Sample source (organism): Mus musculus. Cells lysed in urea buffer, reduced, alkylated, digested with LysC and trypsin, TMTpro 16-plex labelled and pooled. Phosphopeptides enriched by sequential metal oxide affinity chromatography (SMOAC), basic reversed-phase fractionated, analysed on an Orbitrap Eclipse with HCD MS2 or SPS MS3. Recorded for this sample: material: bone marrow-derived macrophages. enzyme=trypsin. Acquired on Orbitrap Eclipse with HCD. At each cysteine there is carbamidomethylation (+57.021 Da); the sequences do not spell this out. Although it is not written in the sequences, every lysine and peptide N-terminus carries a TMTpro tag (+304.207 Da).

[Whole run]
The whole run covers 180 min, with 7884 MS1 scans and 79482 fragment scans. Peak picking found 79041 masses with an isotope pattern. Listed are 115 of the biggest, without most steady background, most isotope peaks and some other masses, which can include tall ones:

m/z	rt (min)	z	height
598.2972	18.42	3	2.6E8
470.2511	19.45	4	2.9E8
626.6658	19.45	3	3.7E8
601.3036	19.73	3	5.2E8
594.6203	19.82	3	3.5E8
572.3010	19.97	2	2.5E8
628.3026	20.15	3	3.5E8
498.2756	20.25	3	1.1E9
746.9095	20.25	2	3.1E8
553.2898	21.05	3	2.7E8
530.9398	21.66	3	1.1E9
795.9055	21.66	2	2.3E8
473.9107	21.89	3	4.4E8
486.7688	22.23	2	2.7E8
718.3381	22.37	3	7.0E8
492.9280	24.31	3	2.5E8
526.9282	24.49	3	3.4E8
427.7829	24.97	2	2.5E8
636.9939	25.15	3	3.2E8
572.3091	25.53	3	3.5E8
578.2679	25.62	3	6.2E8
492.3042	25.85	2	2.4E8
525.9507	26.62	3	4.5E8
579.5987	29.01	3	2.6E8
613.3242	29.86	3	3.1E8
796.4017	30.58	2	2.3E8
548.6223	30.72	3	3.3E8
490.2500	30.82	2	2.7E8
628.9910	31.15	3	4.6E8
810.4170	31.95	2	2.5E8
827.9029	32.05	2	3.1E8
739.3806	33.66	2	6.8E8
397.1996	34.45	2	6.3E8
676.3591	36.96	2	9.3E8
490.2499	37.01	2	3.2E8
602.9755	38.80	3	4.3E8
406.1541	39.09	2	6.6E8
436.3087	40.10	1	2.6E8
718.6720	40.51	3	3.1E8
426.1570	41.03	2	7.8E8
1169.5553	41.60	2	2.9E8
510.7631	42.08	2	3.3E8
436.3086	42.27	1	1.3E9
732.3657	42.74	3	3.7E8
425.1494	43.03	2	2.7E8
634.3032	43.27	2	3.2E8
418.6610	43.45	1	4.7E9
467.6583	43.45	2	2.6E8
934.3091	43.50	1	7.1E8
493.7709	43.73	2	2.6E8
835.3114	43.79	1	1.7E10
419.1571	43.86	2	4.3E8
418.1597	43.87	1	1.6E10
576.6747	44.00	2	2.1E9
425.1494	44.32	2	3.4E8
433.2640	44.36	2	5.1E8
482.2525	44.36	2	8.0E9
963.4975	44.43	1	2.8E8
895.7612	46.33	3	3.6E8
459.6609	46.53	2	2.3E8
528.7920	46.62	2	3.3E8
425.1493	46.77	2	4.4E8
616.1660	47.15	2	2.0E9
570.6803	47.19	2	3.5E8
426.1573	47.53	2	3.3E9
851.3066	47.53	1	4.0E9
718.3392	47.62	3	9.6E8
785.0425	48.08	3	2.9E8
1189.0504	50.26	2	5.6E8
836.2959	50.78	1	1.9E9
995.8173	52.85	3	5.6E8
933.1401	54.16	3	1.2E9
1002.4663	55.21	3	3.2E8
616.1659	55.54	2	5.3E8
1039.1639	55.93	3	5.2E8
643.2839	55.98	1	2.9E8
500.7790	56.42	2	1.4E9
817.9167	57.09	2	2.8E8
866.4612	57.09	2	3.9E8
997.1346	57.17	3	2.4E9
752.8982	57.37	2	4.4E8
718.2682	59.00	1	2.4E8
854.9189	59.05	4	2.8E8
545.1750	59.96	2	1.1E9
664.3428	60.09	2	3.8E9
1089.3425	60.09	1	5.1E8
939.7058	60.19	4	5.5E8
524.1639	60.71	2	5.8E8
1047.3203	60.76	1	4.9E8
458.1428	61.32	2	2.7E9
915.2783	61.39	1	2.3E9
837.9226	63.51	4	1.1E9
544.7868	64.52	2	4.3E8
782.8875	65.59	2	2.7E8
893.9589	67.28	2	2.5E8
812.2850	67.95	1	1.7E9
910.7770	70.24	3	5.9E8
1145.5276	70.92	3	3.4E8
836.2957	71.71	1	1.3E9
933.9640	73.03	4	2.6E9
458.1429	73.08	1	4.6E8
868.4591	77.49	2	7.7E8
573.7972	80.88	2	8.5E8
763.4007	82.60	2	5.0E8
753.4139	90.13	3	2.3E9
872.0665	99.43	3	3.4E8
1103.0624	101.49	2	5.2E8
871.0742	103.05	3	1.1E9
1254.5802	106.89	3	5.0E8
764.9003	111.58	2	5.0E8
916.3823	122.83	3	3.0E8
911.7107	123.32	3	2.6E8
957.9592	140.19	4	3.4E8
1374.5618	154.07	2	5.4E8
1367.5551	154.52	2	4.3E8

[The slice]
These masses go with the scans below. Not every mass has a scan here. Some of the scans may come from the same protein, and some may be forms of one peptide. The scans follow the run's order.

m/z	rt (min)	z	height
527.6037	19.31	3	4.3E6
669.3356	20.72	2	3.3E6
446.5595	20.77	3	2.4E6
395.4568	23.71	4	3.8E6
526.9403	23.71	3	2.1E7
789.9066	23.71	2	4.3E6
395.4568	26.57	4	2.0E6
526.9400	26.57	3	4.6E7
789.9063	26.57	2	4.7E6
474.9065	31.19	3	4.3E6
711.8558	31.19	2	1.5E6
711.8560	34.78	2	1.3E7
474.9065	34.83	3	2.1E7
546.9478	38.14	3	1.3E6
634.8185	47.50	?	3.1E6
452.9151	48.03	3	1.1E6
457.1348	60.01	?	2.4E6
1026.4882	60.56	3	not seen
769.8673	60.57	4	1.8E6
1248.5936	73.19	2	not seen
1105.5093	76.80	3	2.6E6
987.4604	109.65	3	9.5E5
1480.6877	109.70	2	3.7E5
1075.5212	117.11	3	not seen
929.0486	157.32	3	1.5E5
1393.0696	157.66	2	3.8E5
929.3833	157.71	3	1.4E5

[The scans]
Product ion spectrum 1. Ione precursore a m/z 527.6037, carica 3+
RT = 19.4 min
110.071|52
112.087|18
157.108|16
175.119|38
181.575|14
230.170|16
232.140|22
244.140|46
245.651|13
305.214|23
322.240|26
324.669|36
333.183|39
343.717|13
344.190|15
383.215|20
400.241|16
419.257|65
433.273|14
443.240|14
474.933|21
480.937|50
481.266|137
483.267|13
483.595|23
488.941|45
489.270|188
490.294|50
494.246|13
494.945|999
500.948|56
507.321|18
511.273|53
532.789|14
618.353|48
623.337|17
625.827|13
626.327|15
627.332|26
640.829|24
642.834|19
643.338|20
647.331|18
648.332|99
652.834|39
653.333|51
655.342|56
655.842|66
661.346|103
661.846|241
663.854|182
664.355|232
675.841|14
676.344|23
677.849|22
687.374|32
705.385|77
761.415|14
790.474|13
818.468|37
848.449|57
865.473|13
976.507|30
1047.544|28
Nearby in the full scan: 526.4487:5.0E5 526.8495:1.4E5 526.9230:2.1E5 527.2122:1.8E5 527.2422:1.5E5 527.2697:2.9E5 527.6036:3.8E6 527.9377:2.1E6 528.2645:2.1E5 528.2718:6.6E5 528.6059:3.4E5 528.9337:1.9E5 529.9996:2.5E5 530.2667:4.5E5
Matched peaks:
m/z 110.071: H immonium
m/z 112.087: R-17 immonium
m/z 157.108: y1-18
m/z 175.119: y1
m/z 244.140: y2-98
m/z 305.214: cleaved tag
m/z 333.183: y5-98(2+)
m/z 400.241: y3-98
m/z 419.257: b1
m/z 490.294: b2
m/z 494.945: precursor-98(3+)
m/z 532.789: y9-98(2+)
m/z 618.353: b3
m/z 687.374: b4-18
m/z 705.385: b4
m/z 790.474: a5
m/z 818.468: b5
m/z 865.473: y7-98
Top hit: NAQSIHQRS(+79.97)R, probability 99%
Protein: Neutrophil cytosol factor 1 (Ncf1, Q09014)

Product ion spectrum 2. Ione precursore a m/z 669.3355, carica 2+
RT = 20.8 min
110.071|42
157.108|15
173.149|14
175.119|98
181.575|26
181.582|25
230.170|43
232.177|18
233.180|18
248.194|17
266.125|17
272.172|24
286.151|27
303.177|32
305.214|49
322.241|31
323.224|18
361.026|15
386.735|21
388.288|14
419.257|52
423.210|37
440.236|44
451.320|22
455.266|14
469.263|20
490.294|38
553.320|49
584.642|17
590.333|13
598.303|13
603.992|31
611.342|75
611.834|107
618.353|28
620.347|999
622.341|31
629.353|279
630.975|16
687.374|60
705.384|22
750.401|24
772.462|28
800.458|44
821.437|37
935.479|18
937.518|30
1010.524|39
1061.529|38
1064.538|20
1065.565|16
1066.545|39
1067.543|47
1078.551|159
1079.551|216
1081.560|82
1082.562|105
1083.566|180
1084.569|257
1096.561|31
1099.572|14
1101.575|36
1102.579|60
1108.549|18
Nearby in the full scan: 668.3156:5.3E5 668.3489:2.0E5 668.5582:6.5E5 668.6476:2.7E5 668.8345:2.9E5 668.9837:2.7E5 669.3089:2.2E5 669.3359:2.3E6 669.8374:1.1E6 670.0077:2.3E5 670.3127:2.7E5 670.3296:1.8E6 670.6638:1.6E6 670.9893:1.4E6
Compared with scan 1, the neutral mass is about 243.13 Da lighter. The peaks in common include scan 1's b1, b2, b3 and y1.
Matched peaks:
m/z 110.071: H immonium
m/z 157.108: y1-18
m/z 175.119: y1
m/z 266.125: internal HQ
m/z 286.151: y2-17
m/z 303.177: y2
m/z 305.214: cleaved tag
m/z 419.257: b1
m/z 423.210: y3-17
m/z 440.236: y3
m/z 469.263: b6-98(2+)
m/z 490.294: b2
m/z 553.320: y4
m/z 618.353: b3
m/z 620.347: precursor-98(2+)
m/z 622.341: y5-98
m/z 687.374: b4-98
m/z 750.401: y6-98
m/z 800.458: b5-98
m/z 821.437: y7-98
m/z 937.518: b6-98
Top hit: NAQS(+79.97)IHQR, probability 99%
Protein: Neutrophil cytosol factor 1 (Ncf1, Q09014)

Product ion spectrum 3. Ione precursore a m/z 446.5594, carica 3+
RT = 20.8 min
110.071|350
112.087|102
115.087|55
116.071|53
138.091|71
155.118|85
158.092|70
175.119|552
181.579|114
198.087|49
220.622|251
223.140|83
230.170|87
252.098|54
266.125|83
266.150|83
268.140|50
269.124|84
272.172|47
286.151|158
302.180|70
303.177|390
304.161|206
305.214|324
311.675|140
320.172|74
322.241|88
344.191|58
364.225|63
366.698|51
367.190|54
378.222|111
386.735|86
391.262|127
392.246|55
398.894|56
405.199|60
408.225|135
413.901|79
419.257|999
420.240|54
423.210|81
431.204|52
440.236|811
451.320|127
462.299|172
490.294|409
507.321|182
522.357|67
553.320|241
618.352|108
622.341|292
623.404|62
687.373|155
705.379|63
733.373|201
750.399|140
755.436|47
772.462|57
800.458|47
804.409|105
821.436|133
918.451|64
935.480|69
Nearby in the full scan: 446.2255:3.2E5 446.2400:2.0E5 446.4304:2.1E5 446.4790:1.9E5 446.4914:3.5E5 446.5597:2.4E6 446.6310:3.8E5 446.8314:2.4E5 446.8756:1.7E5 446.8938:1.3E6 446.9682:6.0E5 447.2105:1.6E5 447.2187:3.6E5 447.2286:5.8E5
Same neutral mass as scan 2, in a different charge state and at about the same time. Recurring here: scan 2's b1, b2, b3, y1, y2, y3 and y4.
Matched peaks:
m/z 110.071: H immonium
m/z 112.087: R-17 immonium
m/z 158.092: y1-17
m/z 175.119: y1
m/z 220.622: y3(2+)
m/z 266.125: internal HQ
m/z 286.151: y2-17
m/z 303.177: y2
m/z 305.214: cleaved tag
m/z 311.675: y5-98(2+)
m/z 391.262: a1
m/z 413.901: precursor-98(3+)
m/z 419.257: b1
m/z 423.210: y3-17
m/z 440.236: y3
m/z 462.299: a2
m/z 490.294: b2
m/z 553.320: y4
m/z 618.352: b3
m/z 622.341: y5-98
m/z 687.373: b4-98
m/z 750.399: y6-98
m/z 800.458: b5-98
m/z 821.436: y7-98
Top hit: NAQS(+79.97)IHQR, probability 99%
Protein: Neutrophil cytosol factor 1 (Ncf1, Q09014)

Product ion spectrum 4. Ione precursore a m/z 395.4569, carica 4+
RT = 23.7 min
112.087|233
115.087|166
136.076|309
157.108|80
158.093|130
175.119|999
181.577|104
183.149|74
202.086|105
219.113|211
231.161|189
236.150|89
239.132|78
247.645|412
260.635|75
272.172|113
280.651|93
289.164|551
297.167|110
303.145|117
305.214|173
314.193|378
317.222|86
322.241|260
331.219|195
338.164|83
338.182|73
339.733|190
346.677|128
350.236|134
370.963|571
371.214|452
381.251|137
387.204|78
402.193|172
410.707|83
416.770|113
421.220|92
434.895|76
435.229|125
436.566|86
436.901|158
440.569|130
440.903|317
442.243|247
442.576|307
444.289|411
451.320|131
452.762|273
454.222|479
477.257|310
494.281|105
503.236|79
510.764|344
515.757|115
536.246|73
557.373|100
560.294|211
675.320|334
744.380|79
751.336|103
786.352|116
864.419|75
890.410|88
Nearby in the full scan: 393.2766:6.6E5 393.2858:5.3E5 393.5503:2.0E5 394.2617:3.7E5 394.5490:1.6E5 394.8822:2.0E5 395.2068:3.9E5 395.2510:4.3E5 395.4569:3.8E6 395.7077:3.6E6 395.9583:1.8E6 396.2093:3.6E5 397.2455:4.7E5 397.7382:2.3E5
Matched peaks:
m/z 112.087: R-17 immonium
m/z 136.076: Y immonium
m/z 157.108: y1-18
m/z 158.093: y1-17
m/z 175.119: y1
m/z 231.161: b1(2+)
m/z 239.132: y3-17(2+)
m/z 247.645: y3(2+)
m/z 289.164: y4-98(2+)
m/z 305.214: cleaved tag
m/z 314.193: y2-17
m/z 331.219: y2
m/z 346.677: y5-98(2+)
m/z 370.963: precursor-98(4+)
m/z 371.214: precursor-98(4+) M+1
m/z 410.707: y6-98(2+)
m/z 452.762: b5(2+)
m/z 454.222: y7-98(2+)
m/z 477.257: y3-17
m/z 494.281: y3
m/z 510.764: y8-98(2+)
m/z 557.373: b2-17
Top hit: RLSQDT(+79.97)YRR, probability 99%
Protein: Neutrophil cytosol factor 1 (Ncf1, Q09014)

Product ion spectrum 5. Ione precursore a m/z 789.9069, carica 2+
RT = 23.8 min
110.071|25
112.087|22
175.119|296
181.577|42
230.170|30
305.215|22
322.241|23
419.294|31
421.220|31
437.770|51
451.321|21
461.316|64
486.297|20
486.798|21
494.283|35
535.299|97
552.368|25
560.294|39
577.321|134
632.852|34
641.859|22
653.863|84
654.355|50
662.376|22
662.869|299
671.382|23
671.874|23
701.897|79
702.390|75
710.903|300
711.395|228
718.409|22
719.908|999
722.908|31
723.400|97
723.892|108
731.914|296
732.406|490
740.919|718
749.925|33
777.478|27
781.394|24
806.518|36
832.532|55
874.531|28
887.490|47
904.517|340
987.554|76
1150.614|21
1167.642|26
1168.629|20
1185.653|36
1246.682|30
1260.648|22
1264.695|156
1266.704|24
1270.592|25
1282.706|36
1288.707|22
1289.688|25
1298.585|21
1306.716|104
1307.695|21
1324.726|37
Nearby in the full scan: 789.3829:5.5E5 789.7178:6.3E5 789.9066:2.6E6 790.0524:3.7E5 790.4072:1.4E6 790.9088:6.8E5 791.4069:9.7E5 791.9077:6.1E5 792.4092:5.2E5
Matched peaks:
m/z 112.087: R-17 immonium
m/z 175.119: y1
m/z 305.215: cleaved tag
m/z 461.316: b1
m/z 494.283: y3
m/z 577.321: y4-98
m/z 653.863: b8-98(2+)
m/z 740.919: precursor-98(2+)
m/z 781.394: precursor-17(2+)
m/z 887.490: b5-17
m/z 904.517: b5
m/z 987.554: b6-98
m/z 1150.614: b7-98
m/z 1306.716: b8-98
Top hit: RLSQDT(+79.97)YRR, probability 99%
Protein: Neutrophil cytosol factor 1 (Ncf1, Q09014)

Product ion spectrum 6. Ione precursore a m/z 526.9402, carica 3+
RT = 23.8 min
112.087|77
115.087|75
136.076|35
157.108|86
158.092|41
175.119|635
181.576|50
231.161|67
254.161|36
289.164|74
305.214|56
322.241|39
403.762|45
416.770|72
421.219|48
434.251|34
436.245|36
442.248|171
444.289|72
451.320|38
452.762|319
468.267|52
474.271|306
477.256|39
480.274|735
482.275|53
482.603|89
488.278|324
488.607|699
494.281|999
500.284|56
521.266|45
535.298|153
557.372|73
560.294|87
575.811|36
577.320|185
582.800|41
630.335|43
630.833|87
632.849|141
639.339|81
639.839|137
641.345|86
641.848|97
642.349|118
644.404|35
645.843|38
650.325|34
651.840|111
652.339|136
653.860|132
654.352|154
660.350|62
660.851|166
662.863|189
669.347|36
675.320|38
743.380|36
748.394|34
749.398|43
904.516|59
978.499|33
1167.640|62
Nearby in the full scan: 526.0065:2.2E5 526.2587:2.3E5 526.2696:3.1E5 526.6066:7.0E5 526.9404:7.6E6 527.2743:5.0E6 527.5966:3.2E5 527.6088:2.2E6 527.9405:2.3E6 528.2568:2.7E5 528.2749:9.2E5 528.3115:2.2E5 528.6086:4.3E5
The same neutral mass as scan 4, in a different charge state and at about the same time. Shared peaks include scan 4's b1(2+), b5(2+), y1 and y3.
Matched peaks:
m/z 112.087: R-17 immonium
m/z 136.076: Y immonium
m/z 157.108: y1-18
m/z 158.092: y1-17
m/z 175.119: y1
m/z 231.161: b1(2+)
m/z 289.164: y4-98(2+)
m/z 305.214: cleaved tag
m/z 452.762: b5(2+)
m/z 477.256: y3-17
m/z 494.281: y3
m/z 521.266: precursor-17(3+)
m/z 557.372: b2-17
m/z 575.811: b7-98(2+)
m/z 577.320: y4-98
m/z 644.404: b3-17
m/z 653.860: b8-98(2+)
m/z 904.516: b5
Top hit: RLSQDT(+79.97)YRR, probability 99%
Protein: Neutrophil cytosol factor 1 (Ncf1, Q09014)

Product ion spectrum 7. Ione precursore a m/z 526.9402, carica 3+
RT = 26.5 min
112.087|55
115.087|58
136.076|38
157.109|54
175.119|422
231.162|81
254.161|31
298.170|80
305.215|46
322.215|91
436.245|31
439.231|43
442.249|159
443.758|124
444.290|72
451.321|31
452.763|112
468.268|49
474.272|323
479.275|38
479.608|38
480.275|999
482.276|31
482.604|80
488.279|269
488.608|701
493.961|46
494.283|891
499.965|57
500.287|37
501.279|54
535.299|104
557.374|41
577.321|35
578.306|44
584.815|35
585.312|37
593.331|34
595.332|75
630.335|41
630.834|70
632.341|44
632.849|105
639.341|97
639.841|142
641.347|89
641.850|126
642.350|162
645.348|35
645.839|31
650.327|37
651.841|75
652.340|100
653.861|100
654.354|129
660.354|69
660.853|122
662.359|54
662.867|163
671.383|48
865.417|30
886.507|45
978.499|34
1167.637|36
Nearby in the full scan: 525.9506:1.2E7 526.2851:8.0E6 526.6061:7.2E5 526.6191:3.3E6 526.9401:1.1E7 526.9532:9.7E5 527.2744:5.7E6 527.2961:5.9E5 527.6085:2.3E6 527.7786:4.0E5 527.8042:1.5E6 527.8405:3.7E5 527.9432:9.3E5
Same precursor as scan 6, but 3 min later. A modification may sit on another residue here, which would move the fragments between the two sites. Shared peaks include scan 6's b1(2+), y1 and y3.
Matched peaks:
m/z 112.087: R-17 immonium
m/z 136.076: Y immonium
m/z 157.109: y1-18
m/z 175.119: y1
m/z 231.162: b1(2+)
m/z 298.170: y4(2+)
m/z 305.215: cleaved tag
m/z 322.215: b3-98(2+)
m/z 443.758: b5-98(2+)
m/z 494.283: y3
m/z 557.374: b2-17
m/z 577.321: y4-18
m/z 578.306: y4-17
m/z 595.332: y4
m/z 653.861: b8-98(2+)
m/z 886.507: b5-98
Top hit: RLS(+79.97)QDTYRR, probability 99%
Protein: Neutrophil cytosol factor 1 (Ncf1, Q09014)

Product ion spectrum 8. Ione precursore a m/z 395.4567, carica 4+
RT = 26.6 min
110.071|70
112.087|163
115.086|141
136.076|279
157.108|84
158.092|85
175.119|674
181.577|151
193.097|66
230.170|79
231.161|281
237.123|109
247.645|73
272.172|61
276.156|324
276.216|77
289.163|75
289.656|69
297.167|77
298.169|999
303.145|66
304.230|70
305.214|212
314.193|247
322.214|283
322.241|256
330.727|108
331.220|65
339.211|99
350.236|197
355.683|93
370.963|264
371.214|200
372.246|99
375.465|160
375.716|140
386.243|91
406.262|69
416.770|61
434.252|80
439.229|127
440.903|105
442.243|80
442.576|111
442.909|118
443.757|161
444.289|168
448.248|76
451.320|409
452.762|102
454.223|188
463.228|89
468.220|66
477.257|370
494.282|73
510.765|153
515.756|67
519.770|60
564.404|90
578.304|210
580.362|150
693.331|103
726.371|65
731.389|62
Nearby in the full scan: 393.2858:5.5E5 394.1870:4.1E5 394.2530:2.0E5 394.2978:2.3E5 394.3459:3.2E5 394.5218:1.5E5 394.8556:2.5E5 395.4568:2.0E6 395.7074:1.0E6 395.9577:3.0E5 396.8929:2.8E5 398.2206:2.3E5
Same precursor as scan 4, but 3 min later. A modification may sit on another residue here, which would move the fragments between the two sites. The peaks in common include scan 4's b1(2+), y1, y2, y3 and y3(2+).
Matched peaks:
m/z 112.087: R-17 immonium
m/z 136.076: Y immonium
m/z 157.108: y1-18
m/z 158.092: y1-17
m/z 175.119: y1
m/z 231.161: b1(2+)
m/z 247.645: y3(2+)
m/z 289.163: y4-18(2+)
m/z 289.656: y4-17(2+)
m/z 298.169: y4(2+)
m/z 305.214: cleaved tag
m/z 314.193: y2-17
m/z 322.214: b3-98(2+)
m/z 331.220: y2
m/z 355.683: y5(2+)
m/z 370.963: precursor-98(4+)
m/z 371.214: precursor-98(4+) M+1
m/z 386.243: b4-98(2+)
m/z 443.757: b5-98(2+)
m/z 454.223: y7-98(2+)
m/z 477.257: y3-17
m/z 494.282: y3
m/z 510.765: y8-98(2+)
m/z 578.304: y4-17
m/z 693.331: y5-17
Top hit: RLS(+79.97)QDTYRR, probability 99%
Protein: Neutrophil cytosol factor 1 (Ncf1, Q09014)

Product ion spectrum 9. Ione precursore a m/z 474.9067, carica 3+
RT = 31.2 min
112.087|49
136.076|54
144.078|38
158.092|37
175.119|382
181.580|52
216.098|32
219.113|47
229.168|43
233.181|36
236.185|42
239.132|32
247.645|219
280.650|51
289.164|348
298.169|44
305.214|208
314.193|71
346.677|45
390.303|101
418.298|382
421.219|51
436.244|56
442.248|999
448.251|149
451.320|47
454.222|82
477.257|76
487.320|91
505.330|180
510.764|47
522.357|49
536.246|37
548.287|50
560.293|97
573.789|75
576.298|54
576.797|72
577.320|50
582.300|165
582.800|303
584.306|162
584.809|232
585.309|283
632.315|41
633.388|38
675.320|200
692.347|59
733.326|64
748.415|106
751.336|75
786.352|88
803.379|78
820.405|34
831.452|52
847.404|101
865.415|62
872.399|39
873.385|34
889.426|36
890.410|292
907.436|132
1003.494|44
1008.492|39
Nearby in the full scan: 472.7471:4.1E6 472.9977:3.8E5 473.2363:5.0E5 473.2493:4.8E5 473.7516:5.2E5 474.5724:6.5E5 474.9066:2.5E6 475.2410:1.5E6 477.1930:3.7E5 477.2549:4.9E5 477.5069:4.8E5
Matched peaks:
m/z 112.087: R-17 immonium
m/z 136.076: Y immonium
m/z 158.092: y1-17
m/z 175.119: y1
m/z 216.098: internal SQ
m/z 239.132: y3-17(2+)
m/z 247.645: y3(2+)
m/z 289.164: y4-98(2+)
m/z 305.214: cleaved tag
m/z 314.193: y2-17
m/z 346.677: y5-98(2+)
m/z 390.303: a1
m/z 418.298: b1
m/z 442.248: precursor-98(3+)
m/z 454.222: y7-98(2+)
m/z 477.257: y3-17
m/z 487.320: b2-18
m/z 505.330: b2
m/z 577.320: y4-98
m/z 633.388: b3
m/z 692.347: y5-98
m/z 748.415: b4
m/z 820.405: y6-98
m/z 831.452: b5-98
m/z 907.436: y7-98
Top hit: LSQDT(+79.97)YRR, probability 99%
Protein: Neutrophil cytosol factor 1 (Ncf1, Q09014)

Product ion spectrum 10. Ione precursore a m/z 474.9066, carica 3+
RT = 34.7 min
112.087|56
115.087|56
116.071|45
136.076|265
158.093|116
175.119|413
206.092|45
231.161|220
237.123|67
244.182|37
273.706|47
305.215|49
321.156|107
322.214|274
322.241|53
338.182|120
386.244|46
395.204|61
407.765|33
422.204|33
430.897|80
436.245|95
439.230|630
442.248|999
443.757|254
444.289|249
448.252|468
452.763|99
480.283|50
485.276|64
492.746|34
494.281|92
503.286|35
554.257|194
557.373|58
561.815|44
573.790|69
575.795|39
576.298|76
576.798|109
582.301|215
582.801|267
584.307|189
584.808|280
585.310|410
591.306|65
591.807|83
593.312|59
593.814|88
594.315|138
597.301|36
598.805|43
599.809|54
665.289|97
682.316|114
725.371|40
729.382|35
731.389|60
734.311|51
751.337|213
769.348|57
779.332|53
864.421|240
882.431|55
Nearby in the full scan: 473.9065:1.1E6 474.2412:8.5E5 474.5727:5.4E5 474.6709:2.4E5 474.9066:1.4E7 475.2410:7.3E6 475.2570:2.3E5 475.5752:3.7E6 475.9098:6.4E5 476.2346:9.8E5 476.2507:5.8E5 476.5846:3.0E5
Relative to scan 8, this peptide measures about 156.10 Da lighter. Recurring here: that scan's b1(2+) and y1. Moved by the same mass: scan 8's y3 to 338.182 (y2 here).
Matched peaks:
m/z 112.087: R-17 immonium
m/z 136.076: Y immonium
m/z 158.093: y1-17
m/z 175.119: y1
m/z 231.161: b1(2+)
m/z 305.215: cleaved tag
m/z 321.156: y2-17
m/z 322.214: b3-98(2+)
m/z 338.182: y2
m/z 386.244: b4-98(2+)
m/z 422.204: y3-17
m/z 439.230: y3
m/z 442.248: precursor-98(3+)
m/z 443.757: b5-98(2+)
m/z 492.746: b5(2+)
m/z 494.281: b6-98(2+)
m/z 554.257: y4
m/z 557.373: b2-17
m/z 665.289: y5-17
m/z 682.316: y5
m/z 751.337: y6-98
m/z 864.421: y7-98
Top hit: RLS(+79.97)QDTYR, probability 99%
Protein: Neutrophil cytosol factor 1 (Ncf1, Q09014)

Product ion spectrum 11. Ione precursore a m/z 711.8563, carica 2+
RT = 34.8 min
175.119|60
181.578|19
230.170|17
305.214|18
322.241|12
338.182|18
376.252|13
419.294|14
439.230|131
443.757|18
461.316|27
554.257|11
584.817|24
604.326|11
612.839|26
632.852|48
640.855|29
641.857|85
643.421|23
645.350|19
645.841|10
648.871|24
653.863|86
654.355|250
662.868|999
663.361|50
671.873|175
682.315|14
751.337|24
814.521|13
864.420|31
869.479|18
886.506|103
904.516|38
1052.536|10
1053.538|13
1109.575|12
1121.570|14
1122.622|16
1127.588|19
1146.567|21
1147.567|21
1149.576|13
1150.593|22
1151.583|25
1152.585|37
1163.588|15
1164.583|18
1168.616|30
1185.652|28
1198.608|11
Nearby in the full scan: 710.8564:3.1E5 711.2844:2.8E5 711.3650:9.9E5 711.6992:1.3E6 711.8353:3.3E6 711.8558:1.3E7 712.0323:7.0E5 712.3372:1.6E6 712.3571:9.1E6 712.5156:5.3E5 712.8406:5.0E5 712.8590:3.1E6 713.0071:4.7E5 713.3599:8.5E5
The same neutral mass as scan 10, in a different charge state and at about the same time. The peaks in common include scan 10's y1, y2, y3, y4 and y5.
Matched peaks:
m/z 175.119: y1
m/z 305.214: cleaved tag
m/z 338.182: y2
m/z 439.230: y3
m/z 443.757: b5-98(2+)
m/z 461.316: b1
m/z 554.257: y4
m/z 643.421: b3-98
m/z 662.868: precursor-98(2+)
m/z 682.315: y5
m/z 751.337: y6-98
m/z 864.420: y7-98
m/z 886.506: b5-98
Top hit: RLS(+79.97)QDTYR, probability 99%
Protein: Neutrophil cytosol factor 1 (Ncf1, Q09014)

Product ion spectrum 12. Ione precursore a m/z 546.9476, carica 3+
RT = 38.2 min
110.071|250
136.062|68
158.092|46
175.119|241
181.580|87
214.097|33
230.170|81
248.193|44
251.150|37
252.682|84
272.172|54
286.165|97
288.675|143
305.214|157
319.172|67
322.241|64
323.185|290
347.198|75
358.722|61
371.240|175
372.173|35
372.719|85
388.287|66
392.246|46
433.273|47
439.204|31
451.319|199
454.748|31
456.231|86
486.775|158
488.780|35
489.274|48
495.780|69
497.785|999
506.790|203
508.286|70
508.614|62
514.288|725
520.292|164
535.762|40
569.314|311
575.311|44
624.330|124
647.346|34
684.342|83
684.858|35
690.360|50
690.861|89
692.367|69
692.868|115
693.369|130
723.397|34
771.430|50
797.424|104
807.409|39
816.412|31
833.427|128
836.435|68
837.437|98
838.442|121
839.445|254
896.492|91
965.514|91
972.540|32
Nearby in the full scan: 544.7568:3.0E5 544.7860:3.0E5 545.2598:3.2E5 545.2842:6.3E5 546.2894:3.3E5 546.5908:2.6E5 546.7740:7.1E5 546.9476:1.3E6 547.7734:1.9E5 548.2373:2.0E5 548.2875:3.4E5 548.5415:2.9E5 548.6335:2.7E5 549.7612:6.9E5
Matched peaks:
m/z 110.071: H immonium
m/z 158.092: y1-17
m/z 175.119: y1
m/z 288.675: b2(2+)
m/z 305.214: cleaved tag
m/z 319.172: y3
m/z 323.185: b3-98(2+)
m/z 372.173: b3(2+)
m/z 372.719: b4-98(2+)
m/z 439.204: y4-17
m/z 456.231: y4
m/z 486.775: b6-98(2+)
m/z 514.288: precursor-98(3+)
m/z 535.762: b6(2+)
m/z 569.314: y5
m/z 684.342: y6
m/z 797.424: y7
m/z 896.492: y8
m/z 965.514: y9-98
m/z 972.540: b6-98
Top hit: RDS(+79.97)VLDIHGSR, probability 99%
Protein: 182 kDa tankyrase-1-binding protein (Tnks1bp1, P58871)

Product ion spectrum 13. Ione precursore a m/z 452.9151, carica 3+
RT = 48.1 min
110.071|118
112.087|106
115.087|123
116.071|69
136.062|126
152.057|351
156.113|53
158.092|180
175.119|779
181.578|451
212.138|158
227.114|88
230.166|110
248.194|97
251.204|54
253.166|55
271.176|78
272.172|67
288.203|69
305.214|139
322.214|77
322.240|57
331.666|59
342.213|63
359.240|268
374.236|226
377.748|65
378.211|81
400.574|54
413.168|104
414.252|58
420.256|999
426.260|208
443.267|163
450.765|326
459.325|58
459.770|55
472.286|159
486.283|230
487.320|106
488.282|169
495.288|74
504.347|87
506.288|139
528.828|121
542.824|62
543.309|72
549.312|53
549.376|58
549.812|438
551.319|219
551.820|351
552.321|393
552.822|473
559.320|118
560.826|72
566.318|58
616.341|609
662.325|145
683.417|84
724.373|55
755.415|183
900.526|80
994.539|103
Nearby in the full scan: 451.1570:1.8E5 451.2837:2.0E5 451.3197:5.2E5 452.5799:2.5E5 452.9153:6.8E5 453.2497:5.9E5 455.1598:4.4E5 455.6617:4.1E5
Matched peaks:
m/z 112.087: R-17 immonium
m/z 158.092: y1-17
m/z 175.119: y1
m/z 271.176: y2-17
m/z 288.203: y2
m/z 305.214: cleaved tag
m/z 322.214: b3-98(2+)
m/z 342.213: y3-17
m/z 359.240: y3
m/z 378.211: y7-17(2+)
m/z 420.256: precursor-98(3+)
m/z 443.267: y8(2+)
m/z 450.765: b6-98(2+)
m/z 486.283: b7-98(2+)
m/z 487.320: b2-98
m/z 488.282: y4
m/z 542.824: b8-98(2+)
m/z 559.320: y5
m/z 616.341: y6
m/z 724.373: b3-17
m/z 755.415: y7-17
m/z 900.526: b6-98
Top hit: S(+79.97)LRGAEALR, probability 99%
Protein: NFX1-type zinc finger-containing protein 1 (Znfx1, Q8R151)

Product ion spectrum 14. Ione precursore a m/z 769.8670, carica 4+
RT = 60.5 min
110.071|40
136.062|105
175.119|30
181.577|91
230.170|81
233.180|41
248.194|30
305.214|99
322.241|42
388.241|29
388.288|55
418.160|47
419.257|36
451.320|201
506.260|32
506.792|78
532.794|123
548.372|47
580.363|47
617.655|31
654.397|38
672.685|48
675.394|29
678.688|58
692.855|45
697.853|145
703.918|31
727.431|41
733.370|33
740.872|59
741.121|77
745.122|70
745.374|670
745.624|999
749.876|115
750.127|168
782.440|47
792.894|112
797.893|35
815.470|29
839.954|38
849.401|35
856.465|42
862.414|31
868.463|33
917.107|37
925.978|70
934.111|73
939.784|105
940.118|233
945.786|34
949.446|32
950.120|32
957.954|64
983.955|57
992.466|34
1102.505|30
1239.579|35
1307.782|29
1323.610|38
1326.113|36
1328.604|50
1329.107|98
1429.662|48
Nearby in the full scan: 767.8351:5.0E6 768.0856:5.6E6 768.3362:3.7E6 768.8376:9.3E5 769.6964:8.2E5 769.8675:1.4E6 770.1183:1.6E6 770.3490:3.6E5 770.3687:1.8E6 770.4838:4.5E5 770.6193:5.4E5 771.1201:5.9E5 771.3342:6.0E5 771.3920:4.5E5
Matched peaks:
m/z 305.214: cleaved tag
m/z 388.241: b4(2+)
m/z 419.257: b1
m/z 451.320: y1
m/z 506.792: y5(2+)
m/z 532.794: b7-98(2+)
m/z 580.363: y2
m/z 692.855: y8(2+)
m/z 697.853: b10-98(2+)
m/z 727.431: y3
m/z 733.370: b11-98(2+)
m/z 745.374: precursor-98(4+)
m/z 745.624: precursor-98(4+) M+1
m/z 792.894: y10(2+)
m/z 797.893: b12-98(2+)
m/z 815.470: b5-17
m/z 862.414: b13-98(2+)
m/z 949.446: y13-17(2+)
m/z 957.954: y13(2+)
m/z 983.955: b15-98(2+)
m/z 992.466: y14-98(2+)
m/z 1102.505: y16-98(2+)
Top hit: NLSRGYS(+79.97)SQDAEEQDREFEK, probability 98%
Protein: 182 kDa tankyrase-1-binding protein (Tnks1bp1, P58871)

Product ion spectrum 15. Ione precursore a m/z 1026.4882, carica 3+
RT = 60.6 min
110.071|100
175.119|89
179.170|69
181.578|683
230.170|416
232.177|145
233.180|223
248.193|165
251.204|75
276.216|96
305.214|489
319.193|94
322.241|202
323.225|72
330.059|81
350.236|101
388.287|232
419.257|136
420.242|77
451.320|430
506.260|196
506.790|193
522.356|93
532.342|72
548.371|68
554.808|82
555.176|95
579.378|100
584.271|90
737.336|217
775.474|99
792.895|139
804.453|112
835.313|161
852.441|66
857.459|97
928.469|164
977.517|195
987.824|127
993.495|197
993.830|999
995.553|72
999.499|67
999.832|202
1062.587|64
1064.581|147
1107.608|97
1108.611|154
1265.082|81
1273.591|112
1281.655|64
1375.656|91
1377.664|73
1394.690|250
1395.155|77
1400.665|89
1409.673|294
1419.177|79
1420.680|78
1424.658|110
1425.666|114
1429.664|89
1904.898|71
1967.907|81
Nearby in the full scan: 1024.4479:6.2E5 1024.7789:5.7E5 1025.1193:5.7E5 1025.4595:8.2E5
Matched peaks:
m/z 305.214: cleaved tag
m/z 419.257: b1
m/z 451.320: y1
m/z 506.790: y5(2+)
m/z 532.342: b2
m/z 775.474: b4
m/z 792.895: y10(2+)
m/z 993.495: precursor-98(3+)
m/z 993.830: precursor-98(3+) M+1
m/z 995.553: b6
m/z 1064.581: b7-98
m/z 1394.690: b10-98
Top hit: NLSRGYS(+79.97)SQDAEEQDREFEK selected as M+1, probability 65%; NLSRGYSS(+79.97)QDAEEQDREFEK selected as M+1, probability 15%
Positional isomers that this scan does not fully resolve.
Protein: 182 kDa tankyrase-1-binding protein (Tnks1bp1, P58871)

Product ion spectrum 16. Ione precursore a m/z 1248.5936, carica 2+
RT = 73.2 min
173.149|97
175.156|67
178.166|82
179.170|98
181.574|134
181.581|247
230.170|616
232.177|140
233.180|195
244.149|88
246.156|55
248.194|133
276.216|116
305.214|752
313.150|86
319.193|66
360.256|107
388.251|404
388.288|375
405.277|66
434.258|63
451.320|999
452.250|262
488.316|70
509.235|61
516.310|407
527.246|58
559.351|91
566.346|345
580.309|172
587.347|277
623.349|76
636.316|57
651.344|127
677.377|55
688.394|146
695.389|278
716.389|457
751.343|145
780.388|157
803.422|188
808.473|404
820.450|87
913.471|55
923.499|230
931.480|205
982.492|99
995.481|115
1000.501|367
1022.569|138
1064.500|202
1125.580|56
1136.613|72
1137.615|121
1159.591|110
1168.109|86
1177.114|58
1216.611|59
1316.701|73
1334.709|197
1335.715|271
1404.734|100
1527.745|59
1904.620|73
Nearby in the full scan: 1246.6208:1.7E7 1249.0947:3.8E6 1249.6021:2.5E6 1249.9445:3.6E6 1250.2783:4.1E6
Matched peaks:
m/z 305.214: cleaved tag
m/z 313.150: internal PTN
m/z 451.320: y1
m/z 452.250: b1
m/z 516.310: b2-64
m/z 527.246: internal PTNVD
m/z 566.346: y2
m/z 580.309: b2
m/z 587.347: b3-64
m/z 623.349: a3
m/z 651.344: b3
m/z 677.377: y3-18
m/z 695.389: y3
m/z 716.389: b4-64
m/z 780.388: b4
m/z 803.422: b5-64
m/z 808.473: y4
m/z 923.499: y5
m/z 931.480: b6-64
m/z 995.481: b6
m/z 1022.569: y6
m/z 1064.500: b7-98
m/z 1136.613: y7
m/z 1316.701: y9-18
m/z 1334.709: y9
m/z 1335.715: y9 M+1
Top hit: M(+15.99)QAESQS(+79.97)PTNVDLEDK, probability 98%
Protein: 182 kDa tankyrase-1-binding protein (Tnks1bp1, P58871)

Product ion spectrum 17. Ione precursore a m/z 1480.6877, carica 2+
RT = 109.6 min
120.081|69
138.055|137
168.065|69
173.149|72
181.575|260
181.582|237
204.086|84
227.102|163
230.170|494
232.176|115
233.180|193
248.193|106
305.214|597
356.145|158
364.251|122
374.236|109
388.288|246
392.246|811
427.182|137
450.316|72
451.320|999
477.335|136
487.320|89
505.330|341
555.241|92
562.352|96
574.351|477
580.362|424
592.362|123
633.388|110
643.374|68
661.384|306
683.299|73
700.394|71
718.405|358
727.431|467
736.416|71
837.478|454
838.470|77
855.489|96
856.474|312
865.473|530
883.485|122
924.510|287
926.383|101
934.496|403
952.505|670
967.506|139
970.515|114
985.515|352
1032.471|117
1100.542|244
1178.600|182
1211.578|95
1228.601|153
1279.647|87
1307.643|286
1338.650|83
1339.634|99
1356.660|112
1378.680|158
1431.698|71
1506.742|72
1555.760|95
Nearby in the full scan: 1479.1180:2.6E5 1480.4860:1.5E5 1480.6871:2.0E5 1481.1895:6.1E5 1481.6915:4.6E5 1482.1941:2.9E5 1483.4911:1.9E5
Matched peaks:
m/z 120.081: F immonium
m/z 227.102: internal PE
m/z 305.214: cleaved tag
m/z 356.145: internal PEE
m/z 364.251: a1
m/z 392.246: b1
m/z 427.182: internal PEEA
m/z 451.320: y1
m/z 477.335: a2
m/z 487.320: b2-18
m/z 505.330: b2
m/z 555.241: internal PEEAQ
m/z 562.352: y2-18
m/z 574.351: b3-18
m/z 580.362: y2
m/z 592.362: b3
m/z 661.384: b4-18
m/z 683.299: internal PEEAQQ
m/z 718.405: b5-18
m/z 727.431: y3
m/z 736.416: b5
m/z 838.470: y4-18
m/z 855.489: a6
m/z 856.474: y4
m/z 865.473: b6-18
m/z 883.485: b6
m/z 952.505: b7-98
m/z 967.506: y5-18
m/z 985.515: y5
m/z 1032.471: b7-18
m/z 1100.542: y6
m/z 1178.600: b9-98
m/z 1211.578: y7-17
m/z 1228.601: y7
m/z 1307.643: b10-98
m/z 1338.650: y8-18
m/z 1339.634: y8-17
m/z 1356.660: y8
m/z 1378.680: b11-98
m/z 1431.698: precursor-98(2+)
m/z 1506.742: b12-98
m/z 1555.760: y10
Top hit: SLSSGFS(+79.97)PEEAQQQDEEFEK, probability 95%
Protein: 182 kDa tankyrase-1-binding protein (Tnks1bp1, P58871)

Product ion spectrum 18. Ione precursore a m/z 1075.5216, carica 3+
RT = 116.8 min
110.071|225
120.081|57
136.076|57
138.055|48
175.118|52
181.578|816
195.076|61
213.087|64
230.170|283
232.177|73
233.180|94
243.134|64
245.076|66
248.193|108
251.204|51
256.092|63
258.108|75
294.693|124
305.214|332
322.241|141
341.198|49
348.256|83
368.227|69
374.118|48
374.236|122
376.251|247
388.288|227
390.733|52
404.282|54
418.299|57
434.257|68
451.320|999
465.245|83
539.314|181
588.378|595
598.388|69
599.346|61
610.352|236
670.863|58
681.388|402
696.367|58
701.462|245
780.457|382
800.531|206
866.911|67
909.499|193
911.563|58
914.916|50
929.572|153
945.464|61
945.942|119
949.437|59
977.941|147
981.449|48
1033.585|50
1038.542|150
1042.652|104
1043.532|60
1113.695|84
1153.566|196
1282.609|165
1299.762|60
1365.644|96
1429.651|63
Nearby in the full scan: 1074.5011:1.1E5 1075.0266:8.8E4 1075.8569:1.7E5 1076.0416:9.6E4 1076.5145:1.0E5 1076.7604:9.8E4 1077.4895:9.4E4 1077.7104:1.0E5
Matched peaks:
m/z 110.071: H immonium
m/z 136.076: Y immonium
m/z 243.134: internal IE
m/z 245.076: internal ED
m/z 258.108: internal GEA
m/z 294.693: y2(2+)
m/z 305.214: cleaved tag
m/z 348.256: a1
m/z 374.118: internal EED
m/z 376.251: b1
m/z 451.320: y1
m/z 539.314: b2
m/z 588.378: y2
m/z 610.352: b3
m/z 681.388: b4
m/z 701.462: y3
m/z 780.457: b5
m/z 800.531: y4
m/z 909.499: b6
m/z 911.563: y5-18
m/z 929.572: y5
m/z 1038.542: b7
m/z 1042.652: y6
m/z 1113.695: y7
m/z 1153.566: b8
m/z 1282.609: b9
m/z 1299.762: y9
m/z 1365.644: b10-64
m/z 1429.651: b10
Top hit: AYAAVEEDEM(+15.99)SLS(+79.97)EGEAIEVIHK, probability 55%; AYAAVEEDEM(+15.99)S(+79.97)LSEGEAIEVIHK, probability 45%
Positional isomers that this scan does not fully resolve.
Protein: Neutrophil cytosol factor 1 (Ncf1, Q09014)

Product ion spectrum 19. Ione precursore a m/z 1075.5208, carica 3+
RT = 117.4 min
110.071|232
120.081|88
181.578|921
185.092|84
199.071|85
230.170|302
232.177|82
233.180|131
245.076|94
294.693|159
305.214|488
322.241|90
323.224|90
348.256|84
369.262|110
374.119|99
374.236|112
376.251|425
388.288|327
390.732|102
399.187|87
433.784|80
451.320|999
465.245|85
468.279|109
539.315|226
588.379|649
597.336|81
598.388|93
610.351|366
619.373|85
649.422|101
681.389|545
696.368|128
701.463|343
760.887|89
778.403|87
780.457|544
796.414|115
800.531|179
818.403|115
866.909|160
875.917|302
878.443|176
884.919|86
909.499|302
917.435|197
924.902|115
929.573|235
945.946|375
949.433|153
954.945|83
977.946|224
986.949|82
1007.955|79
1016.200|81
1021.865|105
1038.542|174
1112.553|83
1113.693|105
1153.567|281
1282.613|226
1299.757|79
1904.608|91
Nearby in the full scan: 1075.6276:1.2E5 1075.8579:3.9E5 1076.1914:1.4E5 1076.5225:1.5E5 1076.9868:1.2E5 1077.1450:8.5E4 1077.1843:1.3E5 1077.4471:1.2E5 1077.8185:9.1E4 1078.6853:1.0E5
Matched peaks:
m/z 110.071: H immonium
m/z 245.076: internal ED
m/z 294.693: y2(2+)
m/z 305.214: cleaved tag
m/z 348.256: a1
m/z 374.119: internal EED
m/z 376.251: b1
m/z 451.320: y1
m/z 539.315: b2
m/z 588.379: y2
m/z 610.351: b3
m/z 681.389: b4
m/z 701.463: y3
m/z 780.457: b5
m/z 800.531: y4
m/z 909.499: b6
m/z 929.573: y5
m/z 1038.542: b7
m/z 1113.693: y7
m/z 1153.567: b8
m/z 1282.613: b9
m/z 1299.757: y9
Top hit: AYAAVEEDEM(+15.99)S(+79.97)LSEGEAIEVIHK, probability 55%; AYAAVEEDEM(+15.99)SLS(+79.97)EGEAIEVIHK, probability 45%
Positional isomers that this scan does not fully resolve.
Protein: Neutrophil cytosol factor 1 (Ncf1, Q09014)

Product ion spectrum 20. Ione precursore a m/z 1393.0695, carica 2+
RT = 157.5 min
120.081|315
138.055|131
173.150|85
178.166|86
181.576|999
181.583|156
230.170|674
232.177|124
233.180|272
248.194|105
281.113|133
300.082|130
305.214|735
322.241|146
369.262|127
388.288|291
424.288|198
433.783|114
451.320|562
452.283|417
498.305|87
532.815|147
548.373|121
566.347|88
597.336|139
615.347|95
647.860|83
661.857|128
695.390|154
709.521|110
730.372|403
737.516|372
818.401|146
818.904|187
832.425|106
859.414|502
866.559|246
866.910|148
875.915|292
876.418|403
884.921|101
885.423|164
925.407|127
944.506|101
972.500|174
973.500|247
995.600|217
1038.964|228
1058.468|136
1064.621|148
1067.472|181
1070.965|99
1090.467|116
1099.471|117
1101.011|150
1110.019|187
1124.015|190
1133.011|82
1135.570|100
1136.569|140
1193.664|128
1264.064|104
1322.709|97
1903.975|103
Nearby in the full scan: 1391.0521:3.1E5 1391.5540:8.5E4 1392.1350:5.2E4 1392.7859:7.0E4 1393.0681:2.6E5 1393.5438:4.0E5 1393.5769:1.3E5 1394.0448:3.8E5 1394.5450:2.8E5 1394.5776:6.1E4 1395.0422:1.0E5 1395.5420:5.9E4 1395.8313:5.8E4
Matched peaks:
m/z 120.081: F immonium
m/z 305.214: cleaved tag
m/z 424.288: a1
m/z 451.320: y1
m/z 452.283: b1
m/z 566.347: y2
m/z 597.336: b2-18
m/z 615.347: b2
m/z 695.390: y3
m/z 730.372: b3
m/z 859.414: b4
m/z 944.506: a5
m/z 972.500: b5
m/z 1135.570: b6
m/z 1136.569: b6 M+1
Top hit: FYDEIYFDS(+79.97)DS(+79.97)EDEDK, probability 95%
Protein: E2F-associated phosphoprotein (Eapp, Q5BU09)

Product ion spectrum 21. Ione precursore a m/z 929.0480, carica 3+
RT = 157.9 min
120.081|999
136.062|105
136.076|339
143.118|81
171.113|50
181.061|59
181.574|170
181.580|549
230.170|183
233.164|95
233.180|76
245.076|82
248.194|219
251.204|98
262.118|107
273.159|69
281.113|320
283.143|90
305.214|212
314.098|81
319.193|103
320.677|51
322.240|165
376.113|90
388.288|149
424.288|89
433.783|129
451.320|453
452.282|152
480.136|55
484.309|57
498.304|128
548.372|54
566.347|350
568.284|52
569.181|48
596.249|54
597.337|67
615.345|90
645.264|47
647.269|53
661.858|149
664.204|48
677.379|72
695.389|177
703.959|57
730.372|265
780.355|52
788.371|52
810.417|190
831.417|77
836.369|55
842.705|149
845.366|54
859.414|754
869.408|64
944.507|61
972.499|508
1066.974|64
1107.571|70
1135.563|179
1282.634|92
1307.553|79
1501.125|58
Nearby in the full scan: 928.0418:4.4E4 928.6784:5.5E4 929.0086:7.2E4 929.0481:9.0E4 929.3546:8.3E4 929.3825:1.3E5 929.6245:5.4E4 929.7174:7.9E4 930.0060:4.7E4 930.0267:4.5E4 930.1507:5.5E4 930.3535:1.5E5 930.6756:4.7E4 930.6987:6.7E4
Same neutral mass as scan 20, at another charge and at about the same time. The peaks in common include that scan's b2, b3, b4, b5, b6, y1, y2 and y3.
Matched peaks:
m/z 120.081: F immonium
m/z 136.076: Y immonium
m/z 245.076: internal DE
m/z 305.214: cleaved tag
m/z 424.288: a1
m/z 451.320: y1
m/z 452.282: b1
m/z 566.347: y2
m/z 597.337: b2-18
m/z 615.345: b2
m/z 677.379: y3-18
m/z 695.389: y3
m/z 730.372: b3
m/z 810.417: y4
m/z 831.417: a4
m/z 859.414: b4
m/z 944.507: a5
m/z 972.499: b5
m/z 1107.571: a6
m/z 1135.563: b6
m/z 1282.634: b7
Top hit: FYDEIYFDS(+79.97)DS(+79.97)EDEDK, probability 99%
Protein: E2F-associated phosphoprotein (Eapp, Q5BU09)

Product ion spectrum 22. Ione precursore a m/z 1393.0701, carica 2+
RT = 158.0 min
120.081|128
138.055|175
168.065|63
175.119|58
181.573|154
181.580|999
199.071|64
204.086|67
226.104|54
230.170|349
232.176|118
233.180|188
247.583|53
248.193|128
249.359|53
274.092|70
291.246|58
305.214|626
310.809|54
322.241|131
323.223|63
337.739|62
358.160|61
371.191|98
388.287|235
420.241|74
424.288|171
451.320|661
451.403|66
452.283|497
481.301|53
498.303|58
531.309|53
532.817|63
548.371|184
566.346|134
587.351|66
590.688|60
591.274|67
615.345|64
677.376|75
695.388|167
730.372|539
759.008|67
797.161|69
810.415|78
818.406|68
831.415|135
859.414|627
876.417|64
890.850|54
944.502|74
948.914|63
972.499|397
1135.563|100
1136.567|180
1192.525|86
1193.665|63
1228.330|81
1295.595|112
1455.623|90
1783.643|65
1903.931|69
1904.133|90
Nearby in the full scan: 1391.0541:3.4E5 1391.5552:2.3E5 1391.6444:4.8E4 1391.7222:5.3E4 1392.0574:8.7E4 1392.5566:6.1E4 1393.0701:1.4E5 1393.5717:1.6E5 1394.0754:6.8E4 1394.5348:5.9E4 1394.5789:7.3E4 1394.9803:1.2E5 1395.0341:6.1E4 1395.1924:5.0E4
The same precursor as scan 20. The peaks in common include that scan's b2, b3, b4, b5, b6, y1, y2 and y3.
Matched peaks:
m/z 120.081: F immonium
m/z 305.214: cleaved tag
m/z 358.160: internal DEI
m/z 424.288: a1
m/z 451.320: y1
m/z 452.283: b1
m/z 566.346: y2
m/z 587.351: a2
m/z 615.345: b2
m/z 677.376: y3-18
m/z 695.388: y3
m/z 730.372: b3
m/z 810.415: y4
m/z 831.415: a4
m/z 859.414: b4
m/z 944.502: a5
m/z 972.499: b5
m/z 1135.563: b6
Top hit: FYDEIYFDS(+79.97)DS(+79.97)EDEDK, probability 95%
Protein: E2F-associated phosphoprotein (Eapp, Q5BU09)

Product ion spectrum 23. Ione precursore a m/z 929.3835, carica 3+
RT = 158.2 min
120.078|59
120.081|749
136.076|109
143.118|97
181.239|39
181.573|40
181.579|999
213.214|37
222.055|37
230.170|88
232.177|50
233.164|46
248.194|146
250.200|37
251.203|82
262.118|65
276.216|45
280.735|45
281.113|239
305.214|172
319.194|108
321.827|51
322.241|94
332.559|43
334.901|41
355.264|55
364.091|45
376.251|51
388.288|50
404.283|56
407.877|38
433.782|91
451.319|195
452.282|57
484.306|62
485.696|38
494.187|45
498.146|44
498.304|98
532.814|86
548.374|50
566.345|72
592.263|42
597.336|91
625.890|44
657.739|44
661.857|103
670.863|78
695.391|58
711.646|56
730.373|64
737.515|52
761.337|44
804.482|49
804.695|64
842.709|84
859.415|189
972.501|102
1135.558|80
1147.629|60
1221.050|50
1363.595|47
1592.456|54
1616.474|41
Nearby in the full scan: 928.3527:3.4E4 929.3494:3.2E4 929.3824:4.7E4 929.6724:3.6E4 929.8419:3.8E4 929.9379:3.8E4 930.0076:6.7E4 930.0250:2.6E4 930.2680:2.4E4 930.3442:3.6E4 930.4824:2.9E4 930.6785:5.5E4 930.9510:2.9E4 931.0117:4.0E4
Matched peaks:
m/z 120.081: F immonium
m/z 136.076: Y immonium
m/z 305.214: cleaved tag
m/z 451.319: y1
m/z 452.282: b1
m/z 566.345: y2
m/z 597.336: b2-18
m/z 695.391: y3
m/z 730.373: b3
m/z 859.415: b4
m/z 972.501: b5
m/z 1135.558: b6
Top hit: FYDEIYFDS(+79.97)DS(+79.97)EDEDK selected as M+1, probability 80%
Protein: E2F-associated phosphoprotein (Eapp, Q5BU09), if the peptide is right

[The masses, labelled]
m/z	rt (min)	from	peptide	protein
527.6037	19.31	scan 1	NAQSIHQRS(+79.97)R	Ncf1
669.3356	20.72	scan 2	NAQS(+79.97)IHQR	Ncf1
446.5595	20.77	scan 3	NAQS(+79.97)IHQR	Ncf1
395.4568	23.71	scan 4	RLSQDT(+79.97)YRR	Ncf1
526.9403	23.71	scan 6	RLSQDT(+79.97)YRR	Ncf1
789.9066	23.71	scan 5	RLSQDT(+79.97)YRR	Ncf1
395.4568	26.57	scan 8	RLS(+79.97)QDTYRR	Ncf1
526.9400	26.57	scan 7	RLS(+79.97)QDTYRR	Ncf1
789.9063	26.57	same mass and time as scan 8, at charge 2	RLS(+79.97)QDTYRR	Ncf1
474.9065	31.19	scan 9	LSQDT(+79.97)YRR	Ncf1
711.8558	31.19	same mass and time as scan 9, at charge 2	LSQDT(+79.97)YRR	Ncf1
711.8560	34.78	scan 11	RLS(+79.97)QDTYR	Ncf1
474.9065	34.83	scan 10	RLS(+79.97)QDTYR	Ncf1
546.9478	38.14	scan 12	RDS(+79.97)VLDIHGSR	Tnks1bp1
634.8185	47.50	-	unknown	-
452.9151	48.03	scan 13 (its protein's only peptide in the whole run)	S(+79.97)LRGAEALR	Znfx1 (rests on one peptide)
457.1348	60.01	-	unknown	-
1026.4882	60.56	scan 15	NLSRGYS(+79.97)SQDAEEQDREFEK selected as M+1 (site uncertain)	Tnks1bp1
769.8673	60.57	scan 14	NLSRGYS(+79.97)SQDAEEQDREFEK	Tnks1bp1
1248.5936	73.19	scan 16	M(+15.99)QAESQS(+79.97)PTNVDLEDK	Tnks1bp1
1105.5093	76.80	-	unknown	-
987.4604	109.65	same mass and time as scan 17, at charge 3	SLSSGFS(+79.97)PEEAQQQDEEFEK	Tnks1bp1
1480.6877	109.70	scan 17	SLSSGFS(+79.97)PEEAQQQDEEFEK	Tnks1bp1
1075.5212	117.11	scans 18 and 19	AYAAVEEDEM(+15.99)SLS(+79.97)EGEAIEVIHK (site uncertain)	Ncf1
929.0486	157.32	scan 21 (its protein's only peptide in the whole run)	FYDEIYFDS(+79.97)DS(+79.97)EDEDK	Eapp (rests on one peptide)
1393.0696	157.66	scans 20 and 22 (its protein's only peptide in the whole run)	FYDEIYFDS(+79.97)DS(+79.97)EDEDK	Eapp (rests on one peptide)
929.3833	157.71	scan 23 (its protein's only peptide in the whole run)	FYDEIYFDS(+79.97)DS(+79.97)EDEDK selected as M+1 (uncertain)	Eapp, if the peptide is right (rests on one peptide)

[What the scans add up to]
- Scans 1, 2, 3, 4, 5, 6, 7, 8, 9, 10, 11, 18 and 19: 6 peptides of Neutrophil cytosol factor 1 (Ncf1, Q09014). These scans cover residues 236-258, 308-317 and 319-327 of its 390 residues.
- Scans 12, 14, 15, 16 and 17: 4 peptides of 182 kDa tankyrase-1-binding protein (Tnks1bp1, P58871). These scans cover residues 905-935, 974-993 and 1057-1072 of its 1720 residues.